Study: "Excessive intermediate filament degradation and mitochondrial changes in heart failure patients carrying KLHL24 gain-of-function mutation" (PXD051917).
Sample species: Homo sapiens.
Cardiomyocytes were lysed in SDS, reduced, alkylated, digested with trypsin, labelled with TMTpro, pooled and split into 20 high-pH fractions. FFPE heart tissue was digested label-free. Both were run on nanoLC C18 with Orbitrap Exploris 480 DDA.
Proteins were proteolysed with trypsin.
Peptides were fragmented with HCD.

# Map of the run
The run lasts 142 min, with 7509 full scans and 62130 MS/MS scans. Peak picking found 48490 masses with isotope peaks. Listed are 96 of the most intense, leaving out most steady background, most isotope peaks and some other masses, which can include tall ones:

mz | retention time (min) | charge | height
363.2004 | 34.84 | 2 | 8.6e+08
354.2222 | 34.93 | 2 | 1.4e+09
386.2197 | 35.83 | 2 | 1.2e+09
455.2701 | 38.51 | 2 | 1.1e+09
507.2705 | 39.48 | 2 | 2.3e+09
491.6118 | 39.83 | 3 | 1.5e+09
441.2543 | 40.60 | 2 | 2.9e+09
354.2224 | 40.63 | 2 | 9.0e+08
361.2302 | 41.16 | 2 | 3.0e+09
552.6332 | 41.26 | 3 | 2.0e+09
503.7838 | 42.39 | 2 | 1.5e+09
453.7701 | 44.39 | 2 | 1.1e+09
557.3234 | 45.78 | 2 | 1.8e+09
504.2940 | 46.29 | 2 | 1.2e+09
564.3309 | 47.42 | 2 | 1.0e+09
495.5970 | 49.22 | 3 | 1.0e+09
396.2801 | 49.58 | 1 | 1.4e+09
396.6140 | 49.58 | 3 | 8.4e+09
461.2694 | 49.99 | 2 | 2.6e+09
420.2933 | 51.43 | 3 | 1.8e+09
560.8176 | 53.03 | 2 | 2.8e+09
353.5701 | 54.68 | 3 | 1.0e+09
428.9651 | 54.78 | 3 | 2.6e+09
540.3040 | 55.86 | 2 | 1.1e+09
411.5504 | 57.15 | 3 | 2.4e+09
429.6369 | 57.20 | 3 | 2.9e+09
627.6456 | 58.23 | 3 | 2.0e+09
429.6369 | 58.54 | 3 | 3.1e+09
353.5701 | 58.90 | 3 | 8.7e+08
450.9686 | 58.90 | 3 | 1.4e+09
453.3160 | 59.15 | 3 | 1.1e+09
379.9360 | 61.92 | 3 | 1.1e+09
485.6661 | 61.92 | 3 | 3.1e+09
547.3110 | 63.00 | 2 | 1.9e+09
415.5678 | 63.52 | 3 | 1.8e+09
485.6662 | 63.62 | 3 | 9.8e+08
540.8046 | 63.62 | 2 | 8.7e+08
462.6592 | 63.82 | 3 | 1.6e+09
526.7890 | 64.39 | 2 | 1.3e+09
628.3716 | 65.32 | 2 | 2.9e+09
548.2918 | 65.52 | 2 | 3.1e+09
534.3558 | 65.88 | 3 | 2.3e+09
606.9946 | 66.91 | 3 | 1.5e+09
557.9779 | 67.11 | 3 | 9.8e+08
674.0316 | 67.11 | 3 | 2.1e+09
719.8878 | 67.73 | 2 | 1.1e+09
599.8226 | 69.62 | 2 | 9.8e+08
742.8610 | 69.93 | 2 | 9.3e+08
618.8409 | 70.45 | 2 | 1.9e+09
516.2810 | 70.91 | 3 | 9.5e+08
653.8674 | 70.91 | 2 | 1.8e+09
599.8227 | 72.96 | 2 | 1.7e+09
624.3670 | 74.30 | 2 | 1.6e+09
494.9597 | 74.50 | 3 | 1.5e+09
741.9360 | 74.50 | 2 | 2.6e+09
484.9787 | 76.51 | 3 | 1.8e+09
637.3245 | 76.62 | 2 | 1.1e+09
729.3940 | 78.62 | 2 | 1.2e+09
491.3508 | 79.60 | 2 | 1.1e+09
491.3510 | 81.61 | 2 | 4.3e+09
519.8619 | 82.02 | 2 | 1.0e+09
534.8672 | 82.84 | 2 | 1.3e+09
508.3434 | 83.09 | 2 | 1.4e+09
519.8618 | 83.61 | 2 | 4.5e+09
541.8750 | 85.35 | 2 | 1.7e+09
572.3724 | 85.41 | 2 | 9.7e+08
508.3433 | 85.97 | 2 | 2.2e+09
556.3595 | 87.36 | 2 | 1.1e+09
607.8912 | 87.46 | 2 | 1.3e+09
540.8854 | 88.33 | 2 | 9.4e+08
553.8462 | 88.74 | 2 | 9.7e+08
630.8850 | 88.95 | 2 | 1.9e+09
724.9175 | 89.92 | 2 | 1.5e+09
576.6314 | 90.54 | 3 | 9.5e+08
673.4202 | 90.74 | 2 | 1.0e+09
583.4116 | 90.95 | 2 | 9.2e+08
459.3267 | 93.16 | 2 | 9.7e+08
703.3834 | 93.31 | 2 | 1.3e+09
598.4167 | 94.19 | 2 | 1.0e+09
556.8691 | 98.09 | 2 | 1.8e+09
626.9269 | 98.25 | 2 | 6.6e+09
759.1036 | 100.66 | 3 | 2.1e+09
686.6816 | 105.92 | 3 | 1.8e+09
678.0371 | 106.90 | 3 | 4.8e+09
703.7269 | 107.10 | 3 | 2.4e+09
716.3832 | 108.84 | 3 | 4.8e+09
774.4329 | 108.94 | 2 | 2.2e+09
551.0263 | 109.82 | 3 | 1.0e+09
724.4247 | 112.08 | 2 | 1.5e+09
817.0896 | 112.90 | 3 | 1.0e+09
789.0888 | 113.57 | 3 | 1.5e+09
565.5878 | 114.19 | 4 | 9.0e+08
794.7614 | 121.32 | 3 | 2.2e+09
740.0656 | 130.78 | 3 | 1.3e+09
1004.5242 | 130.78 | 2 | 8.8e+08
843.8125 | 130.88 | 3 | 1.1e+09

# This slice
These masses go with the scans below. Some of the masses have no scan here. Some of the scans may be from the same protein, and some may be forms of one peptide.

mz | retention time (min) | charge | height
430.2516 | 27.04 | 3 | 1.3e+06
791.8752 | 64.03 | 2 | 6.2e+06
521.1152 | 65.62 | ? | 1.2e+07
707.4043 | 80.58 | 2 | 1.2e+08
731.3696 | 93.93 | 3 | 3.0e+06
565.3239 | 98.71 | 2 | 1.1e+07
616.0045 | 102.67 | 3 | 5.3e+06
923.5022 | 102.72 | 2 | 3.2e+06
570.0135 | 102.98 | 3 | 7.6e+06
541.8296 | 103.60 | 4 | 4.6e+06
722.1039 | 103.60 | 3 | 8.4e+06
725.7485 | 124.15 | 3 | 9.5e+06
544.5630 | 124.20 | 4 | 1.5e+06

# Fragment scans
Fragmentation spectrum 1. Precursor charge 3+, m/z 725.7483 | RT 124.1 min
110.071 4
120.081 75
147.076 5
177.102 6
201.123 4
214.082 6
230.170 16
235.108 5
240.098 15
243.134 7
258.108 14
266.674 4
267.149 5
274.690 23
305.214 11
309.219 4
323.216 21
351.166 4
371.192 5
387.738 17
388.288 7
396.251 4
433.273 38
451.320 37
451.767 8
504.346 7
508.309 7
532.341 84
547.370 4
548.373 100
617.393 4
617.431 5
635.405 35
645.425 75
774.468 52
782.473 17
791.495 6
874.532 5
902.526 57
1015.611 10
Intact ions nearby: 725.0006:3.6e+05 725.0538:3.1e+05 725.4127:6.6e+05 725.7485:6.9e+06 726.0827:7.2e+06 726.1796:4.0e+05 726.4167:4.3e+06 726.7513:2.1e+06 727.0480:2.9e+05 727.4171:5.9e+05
Assignment: (+304.21)-QVIEQLSSGFFSPK(+304.21)
How sure: near certain, 99%
From: Glycogen phosphorylase, muscle form (PYGM, P11217)
Ion assignments:
548.373: y(2)
532.341: b(2)
120.081: immonium F
645.425: b(3)
902.526: b(5)
774.468: b(4)
433.273: b(1)
451.320: y(1)
635.405: y(3)
274.690: y(2)^2+
782.473: y(4)
240.098: int EQ-18
258.108: int EQ
305.214: whole tag
1015.611: b(6)
504.346: a(2)
243.134: int IE
874.532: a(5)
235.108: int FS
371.192: int IEQ
617.431: a(3)
201.123: int LS
617.393: y(3)-18

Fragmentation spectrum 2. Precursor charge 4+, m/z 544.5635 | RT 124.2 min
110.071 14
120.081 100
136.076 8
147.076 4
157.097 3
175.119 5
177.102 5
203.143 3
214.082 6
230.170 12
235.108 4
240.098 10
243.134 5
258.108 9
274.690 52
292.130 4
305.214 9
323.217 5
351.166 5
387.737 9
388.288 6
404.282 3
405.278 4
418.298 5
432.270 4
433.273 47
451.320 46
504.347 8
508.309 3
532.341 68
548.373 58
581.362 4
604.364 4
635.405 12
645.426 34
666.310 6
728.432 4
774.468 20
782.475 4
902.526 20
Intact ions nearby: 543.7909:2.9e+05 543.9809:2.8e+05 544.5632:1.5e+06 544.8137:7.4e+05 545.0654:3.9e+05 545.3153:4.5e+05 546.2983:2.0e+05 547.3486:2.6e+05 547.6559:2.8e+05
The same neutral mass as scan 1, in a different charge state and at about the same time. Shared peaks include that scan's b(3), b(4), b(5), y(1), y(2), y(2)^2+, y(3) and y(4).
Assignment: (+304.21)-QVIEQLSSGFFSPK(+304.21)
How sure: near certain, 99%
From: Glycogen phosphorylase, muscle form (PYGM, P11217)
Ion assignments:
120.081: immonium F
532.341: b(2)
548.373: y(2)
274.690: y(2)^2+
433.273: b(1)
451.320: y(1)
645.426: b(3)
774.468: b(4)
902.526: b(5)
635.405: y(3)
240.098: int EQ-18
305.214: whole tag
258.108: int EQ
504.347: a(2)
243.134: int IE
782.475: y(4)
292.130: int SGF
235.108: int FS
405.278: a(1)

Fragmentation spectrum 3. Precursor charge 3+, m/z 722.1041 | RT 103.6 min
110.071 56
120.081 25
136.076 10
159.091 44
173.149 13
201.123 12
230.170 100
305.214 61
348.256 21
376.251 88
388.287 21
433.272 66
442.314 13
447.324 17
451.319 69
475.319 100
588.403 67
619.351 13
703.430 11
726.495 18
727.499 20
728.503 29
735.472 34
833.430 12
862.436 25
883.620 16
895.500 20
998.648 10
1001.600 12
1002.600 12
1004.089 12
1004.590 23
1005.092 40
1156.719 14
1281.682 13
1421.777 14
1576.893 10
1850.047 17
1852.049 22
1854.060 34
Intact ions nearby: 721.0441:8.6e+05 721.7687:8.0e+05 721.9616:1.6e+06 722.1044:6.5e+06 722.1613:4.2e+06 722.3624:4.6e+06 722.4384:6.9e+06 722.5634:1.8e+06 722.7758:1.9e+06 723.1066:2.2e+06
Assignment: (+304.21)-AVIFC(+57.02)LSADK(+304.21)K(+304.21)
How sure: near certain, 99%
From: Destrin (DSTN, P60981)
Ion assignments:
475.319: b(2)
376.251: b(1)
451.319: y(1)
588.403: b(3)
305.214: whole tag
735.472: b(4)
120.081: immonium F
348.256: a(1)
895.500: b(5)
447.324: a(2)
883.620: y(2)
1156.719: y(5)
442.314: y(2)^2+
1281.682: b(9)
201.123: int LS
1576.893: y(8)
998.648: y(3)

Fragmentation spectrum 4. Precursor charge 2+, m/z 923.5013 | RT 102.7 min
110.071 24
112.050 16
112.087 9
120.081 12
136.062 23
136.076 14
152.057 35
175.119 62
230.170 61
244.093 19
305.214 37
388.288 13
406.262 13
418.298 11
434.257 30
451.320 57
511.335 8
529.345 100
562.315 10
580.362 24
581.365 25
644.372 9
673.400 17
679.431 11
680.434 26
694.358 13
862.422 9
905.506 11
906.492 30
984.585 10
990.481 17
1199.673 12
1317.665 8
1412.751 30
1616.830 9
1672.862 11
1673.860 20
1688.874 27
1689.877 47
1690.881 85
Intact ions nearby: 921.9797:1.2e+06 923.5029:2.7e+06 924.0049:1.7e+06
Assignment: (+304.21)-EGAGGGEQLVDQLIR
How sure: near certain, 99%
From: F-box/WD repeat-containing protein 8 (FBXW8, Q8N3Y1)
Ion assignments:
529.345: y(4)
175.119: y(1)
305.214: whole tag
1412.751: y(14)
434.257: b(1)
244.093: int GGE
990.481: b(8)
406.262: a(1)
984.585: y(8)
562.315: b(3)
644.372: y(5)
112.087: immonium R-17
862.422: b(7)
1317.665: b(11)
511.335: y(4)-18

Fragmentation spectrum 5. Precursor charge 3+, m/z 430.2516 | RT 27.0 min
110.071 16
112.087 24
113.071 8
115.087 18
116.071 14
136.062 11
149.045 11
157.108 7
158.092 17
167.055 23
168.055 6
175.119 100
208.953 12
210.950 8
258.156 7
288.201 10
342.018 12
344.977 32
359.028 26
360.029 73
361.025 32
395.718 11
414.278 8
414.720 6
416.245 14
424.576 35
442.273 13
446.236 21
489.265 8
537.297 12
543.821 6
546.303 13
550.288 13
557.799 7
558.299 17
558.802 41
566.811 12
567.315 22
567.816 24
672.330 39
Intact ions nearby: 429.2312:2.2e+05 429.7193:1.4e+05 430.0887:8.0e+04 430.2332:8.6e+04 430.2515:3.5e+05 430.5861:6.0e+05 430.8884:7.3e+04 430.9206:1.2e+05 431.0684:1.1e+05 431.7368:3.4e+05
Assignment: (+304.21)-RRPEAAER
How sure: near certain, 99%
From: F-box/WD repeat-containing protein 8 (FBXW8, Q8N3Y1)
Ion assignments:
175.119: y(1)
672.330: y(6)
424.576: p-17^3+
112.087: immonium R-17
446.236: y(4)
158.092: y(1)-17
157.108: y(1)-18
414.720: y(7)^2+

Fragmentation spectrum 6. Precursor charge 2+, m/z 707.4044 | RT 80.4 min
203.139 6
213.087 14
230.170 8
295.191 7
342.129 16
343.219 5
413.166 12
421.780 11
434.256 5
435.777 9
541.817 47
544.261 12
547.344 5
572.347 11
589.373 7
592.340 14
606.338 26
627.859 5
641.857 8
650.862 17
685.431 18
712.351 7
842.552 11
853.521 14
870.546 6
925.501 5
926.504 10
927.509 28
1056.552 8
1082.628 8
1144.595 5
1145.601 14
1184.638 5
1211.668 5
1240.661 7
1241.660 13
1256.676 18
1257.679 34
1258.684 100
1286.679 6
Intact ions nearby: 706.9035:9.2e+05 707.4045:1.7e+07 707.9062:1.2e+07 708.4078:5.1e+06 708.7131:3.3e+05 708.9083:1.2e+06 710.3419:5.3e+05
Assignment: (+304.21)-QRLPAPDEAI
How sure: near certain, 99%
From: Glycogen phosphorylase, muscle form (PYGM, P11217)
Ion assignments:
541.817: b(7)^2+
606.338: b(8)^2+
685.431: b(3)-17
342.129: int PDE
853.521: b(5)-17
544.261: y(5)
413.166: int APDE
572.347: b(2)-17
842.552: a(5)
435.777: b(5)^2+
1082.628: b(7)
641.857: b(9)^2+
712.351: y(7)
589.373: b(2)
870.546: b(5)
203.139: y(2)
1211.668: b(8)

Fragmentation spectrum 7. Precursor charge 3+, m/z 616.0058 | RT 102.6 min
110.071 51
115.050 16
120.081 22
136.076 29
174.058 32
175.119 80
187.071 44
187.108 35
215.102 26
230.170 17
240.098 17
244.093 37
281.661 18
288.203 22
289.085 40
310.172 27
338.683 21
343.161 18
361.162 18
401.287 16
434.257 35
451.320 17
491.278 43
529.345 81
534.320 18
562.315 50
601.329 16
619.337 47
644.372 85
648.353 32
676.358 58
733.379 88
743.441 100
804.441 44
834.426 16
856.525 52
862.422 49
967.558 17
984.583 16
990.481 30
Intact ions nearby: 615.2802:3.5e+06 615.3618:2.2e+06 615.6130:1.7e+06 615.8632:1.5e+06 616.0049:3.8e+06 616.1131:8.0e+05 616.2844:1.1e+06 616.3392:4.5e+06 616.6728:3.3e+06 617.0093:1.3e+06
Same neutral mass as scan 4, at another charge and at about the same time. Shared peaks include scan 4's b(1), b(3), b(7), b(8), y(1), y(4), y(5) and y(8).
Assignment: (+304.21)-EGAGGGEQLVDQLIR
How sure: near certain, 99%
From: F-box/WD repeat-containing protein 8 (FBXW8, Q8N3Y1)
Ion assignments:
743.441: y(6)
733.379: b(6)
644.372: y(5)
529.345: y(4)
175.119: y(1)
676.358: b(5)
856.525: y(7)
562.315: b(3)
862.422: b(7)
619.337: b(4)
187.071: int GE
491.278: b(2)
244.093: int DQ
187.108: int VD-28
434.257: b(1)
990.481: b(8)
215.102: int VD
288.203: y(2)
343.161: int VDQ
534.320: a(3)
967.558: y(8)-17
115.050: int GG
834.426: a(7)
601.329: b(4)-18
984.583: y(8)
401.287: y(3)

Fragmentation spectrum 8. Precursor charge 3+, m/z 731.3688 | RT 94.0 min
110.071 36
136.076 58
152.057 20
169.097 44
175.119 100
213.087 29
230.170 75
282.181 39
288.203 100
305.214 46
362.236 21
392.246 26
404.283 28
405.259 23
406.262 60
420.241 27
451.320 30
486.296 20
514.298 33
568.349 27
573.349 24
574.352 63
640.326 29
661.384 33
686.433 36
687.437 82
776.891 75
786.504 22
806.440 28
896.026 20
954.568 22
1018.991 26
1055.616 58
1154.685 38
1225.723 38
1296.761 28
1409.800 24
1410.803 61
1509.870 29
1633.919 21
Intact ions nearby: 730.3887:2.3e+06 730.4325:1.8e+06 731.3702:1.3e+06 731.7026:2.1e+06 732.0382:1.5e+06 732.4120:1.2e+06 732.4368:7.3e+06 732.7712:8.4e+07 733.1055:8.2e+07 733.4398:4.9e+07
Assignment: (+304.21)-GYN(+0.98)AQEYYDRIPELR
How sure: likely, 80%
Close rivals: something else (long shot, 20%)
From: Glycogen phosphorylase, muscle form (PYGM, P11217), if the peptide is right
Ion assignments:
288.203: y(2)
175.119: y(1)
776.891: y(12)^2+
136.076: immonium Y
305.214: whole tag
514.298: y(4)
640.326: b(3)
392.246: y(6)^2+
362.236: b(1)

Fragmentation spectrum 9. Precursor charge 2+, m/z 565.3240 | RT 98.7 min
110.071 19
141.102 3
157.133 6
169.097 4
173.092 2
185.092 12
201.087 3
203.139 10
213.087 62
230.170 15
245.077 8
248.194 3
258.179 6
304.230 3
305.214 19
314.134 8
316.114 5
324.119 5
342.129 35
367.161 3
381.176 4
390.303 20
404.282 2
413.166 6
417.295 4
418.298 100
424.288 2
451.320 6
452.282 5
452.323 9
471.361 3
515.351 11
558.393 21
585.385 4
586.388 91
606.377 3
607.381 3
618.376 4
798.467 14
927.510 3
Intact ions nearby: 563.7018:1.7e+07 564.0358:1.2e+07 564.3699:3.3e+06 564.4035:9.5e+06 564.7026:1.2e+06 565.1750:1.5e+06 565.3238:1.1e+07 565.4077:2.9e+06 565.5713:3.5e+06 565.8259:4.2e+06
Compared with scan 6, the neutral mass is about 284.16 Da lighter. Shared peaks include scan 6's y(2). Shifted by that mass: scan 6's b(5) to 586.388 (b(3) here), b(7) to 798.467 (b(5) here), b(8) to 927.510 (b(6) here).
Assignment: (+304.21)-LPAPDEAI
How sure: near certain, 98%
From: Glycogen phosphorylase, muscle form (PYGM, P11217)
Ion assignments:
418.298: b(1)
586.388: b(3)
213.087: int PD
342.129: int PDE
558.393: a(3)
390.303: a(1)
305.214: whole tag
798.467: b(5)
185.092: int PD-28
515.351: b(2)
203.139: y(2)
245.077: int DE
413.166: int APDE
324.119: int PDE-18
316.114: int DEA
381.176: int PAPD
169.097: int PA
141.102: int PA-28
927.510: b(6)
201.087: int EA
173.092: int EA-28

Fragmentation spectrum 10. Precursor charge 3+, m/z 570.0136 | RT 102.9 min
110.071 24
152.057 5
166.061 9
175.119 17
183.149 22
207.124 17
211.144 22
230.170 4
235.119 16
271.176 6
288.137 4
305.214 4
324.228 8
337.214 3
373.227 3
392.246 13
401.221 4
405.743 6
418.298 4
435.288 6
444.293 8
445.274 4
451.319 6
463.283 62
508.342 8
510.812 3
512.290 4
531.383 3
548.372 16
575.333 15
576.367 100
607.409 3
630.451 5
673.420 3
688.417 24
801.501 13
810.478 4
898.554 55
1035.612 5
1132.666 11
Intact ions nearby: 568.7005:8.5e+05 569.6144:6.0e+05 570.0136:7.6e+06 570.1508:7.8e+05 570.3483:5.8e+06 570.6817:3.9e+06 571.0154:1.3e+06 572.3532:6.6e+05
Assignment: (+304.21)-SAIPHPLIMGVIR
How sure: near certain, 99%
From: COP9 signalosome complex subunit 2 (COPS2, P61201)
Ion assignments:
576.367: b(3)
463.283: b(2)
898.554: y(8)
110.071: immonium H
688.417: y(6)
183.149: int IP-28
211.144: int IP
207.124: int PH-28
175.119: y(1)
548.372: a(3)
235.119: int PH
575.333: y(5)
801.501: y(7)
392.246: b(1)
1132.666: y(10)
324.228: int PLI
444.293: y(4)
435.288: a(2)
271.176: y(2)-17
405.743: b(5)^2+
1035.612: y(9)
288.137: int MGV
305.214: whole tag
401.221: int IMGV
445.274: b(2)-18
810.478: b(5)
512.290: int PLIMG
673.420: b(4)
510.812: b(7)^2+

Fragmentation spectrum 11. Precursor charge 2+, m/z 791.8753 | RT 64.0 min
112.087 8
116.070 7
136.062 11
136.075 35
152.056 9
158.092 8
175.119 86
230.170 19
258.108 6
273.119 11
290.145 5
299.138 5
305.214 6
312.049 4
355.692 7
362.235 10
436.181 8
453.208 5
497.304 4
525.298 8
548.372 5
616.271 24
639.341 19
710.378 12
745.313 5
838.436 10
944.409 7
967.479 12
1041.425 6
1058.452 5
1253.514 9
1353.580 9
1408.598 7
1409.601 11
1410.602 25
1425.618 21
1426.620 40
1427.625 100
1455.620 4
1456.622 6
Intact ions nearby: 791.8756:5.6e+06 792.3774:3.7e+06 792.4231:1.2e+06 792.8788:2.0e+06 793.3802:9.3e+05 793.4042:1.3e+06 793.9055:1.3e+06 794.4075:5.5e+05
Assignment: (+304.21)-GYNAQEYYDR
How sure: near certain, 99%
From: Glycogen phosphorylase, muscle form (PYGM, P11217)
Ion assignments:
175.119: y(1)
136.075: immonium Y
616.271: y(4)
639.341: b(3)
967.479: b(6)
710.378: b(4)
273.119: y(2)-17
362.235: b(1)
838.436: b(5)
436.181: y(3)-17
525.298: b(2)
112.087: immonium R-17
158.092: y(1)-17
944.409: y(7)
305.214: whole tag
258.108: int QE
1041.425: y(8)-17
290.145: y(2)
745.313: y(5)
453.208: y(3)
1058.452: y(8)
497.304: a(2)

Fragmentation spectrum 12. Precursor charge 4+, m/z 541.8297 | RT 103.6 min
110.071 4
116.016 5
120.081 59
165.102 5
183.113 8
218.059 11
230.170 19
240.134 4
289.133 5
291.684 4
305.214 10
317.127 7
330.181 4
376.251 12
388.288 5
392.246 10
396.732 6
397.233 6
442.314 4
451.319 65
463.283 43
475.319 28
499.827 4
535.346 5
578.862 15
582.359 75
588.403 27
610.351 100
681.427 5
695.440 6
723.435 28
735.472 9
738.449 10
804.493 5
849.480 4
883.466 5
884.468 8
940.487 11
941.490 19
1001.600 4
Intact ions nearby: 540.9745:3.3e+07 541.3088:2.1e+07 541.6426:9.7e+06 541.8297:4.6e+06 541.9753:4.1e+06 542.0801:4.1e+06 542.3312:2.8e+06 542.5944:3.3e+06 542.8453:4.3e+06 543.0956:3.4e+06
Same neutral mass as scan 3, in a different charge state and at about the same time. Recurring here: that scan's b(1), b(2), b(3), b(4), y(1) and y(2)^2+.
Assignment: (+304.21)-AVIFC(+57.02)LSADK(+304.21)K(+304.21)
How sure: near certain, 99%
From: Destrin (DSTN, P60981)
Ion assignments:
451.319: y(1)
120.081: immonium F
475.319: b(2)
588.403: b(3)
578.862: y(5)^2+
376.251: b(1)
305.214: whole tag
735.472: b(4)
535.346: y(4)^2+
499.827: y(3)^2+
442.314: y(2)^2+
Probably mixed in: (+304.21)-SAFLC(+57.02)GVMK(+304.21) (3+), giving b(2) 463.283, y(2) 582.359, b(3) 610.351, y(3) 681.427, b(4) 723.435, y(4) 738.449, b(5) 883.466, b(6) 940.487

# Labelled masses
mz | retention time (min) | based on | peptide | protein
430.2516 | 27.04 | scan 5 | (+304.21)-RRPEAAER | FBXW8
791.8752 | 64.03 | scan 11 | (+304.21)-GYNAQEYYDR | PYGM
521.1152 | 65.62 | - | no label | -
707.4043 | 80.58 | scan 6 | (+304.21)-QRLPAPDEAI | PYGM
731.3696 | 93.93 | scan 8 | (+304.21)-GYN(+0.98)AQEYYDRIPELR (uncertain) | PYGM, if the peptide is right
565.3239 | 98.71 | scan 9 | (+304.21)-LPAPDEAI | PYGM
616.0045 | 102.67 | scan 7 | (+304.21)-EGAGGGEQLVDQLIR | FBXW8
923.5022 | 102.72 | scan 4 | (+304.21)-EGAGGGEQLVDQLIR | FBXW8
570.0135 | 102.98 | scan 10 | (+304.21)-SAIPHPLIMGVIR | COPS2
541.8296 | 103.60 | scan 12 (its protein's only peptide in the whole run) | (+304.21)-AVIFC(+57.02)LSADK(+304.21)K(+304.21) | DSTN (rests on one peptide)
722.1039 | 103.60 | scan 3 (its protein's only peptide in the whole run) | (+304.21)-AVIFC(+57.02)LSADK(+304.21)K(+304.21) | DSTN (rests on one peptide)
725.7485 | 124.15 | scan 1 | (+304.21)-QVIEQLSSGFFSPK(+304.21) | PYGM
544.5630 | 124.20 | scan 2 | (+304.21)-QVIEQLSSGFFSPK(+304.21) | PYGM

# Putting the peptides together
- Scans 1, 2, 6, 9 and 11: 4 peptides of Glycogen phosphorylase, muscle form (PYGM, P11217). These scans cover residues 726-735, 741-754 and 833-842 of its 842 residues. Scan 8 may belong here too.
- Scans 4, 5 and 7: 2 peptides of F-box/WD repeat-containing protein 8 (FBXW8, Q8N3Y1). These scans cover residues 27-34 and 90-104 of its 598 residues.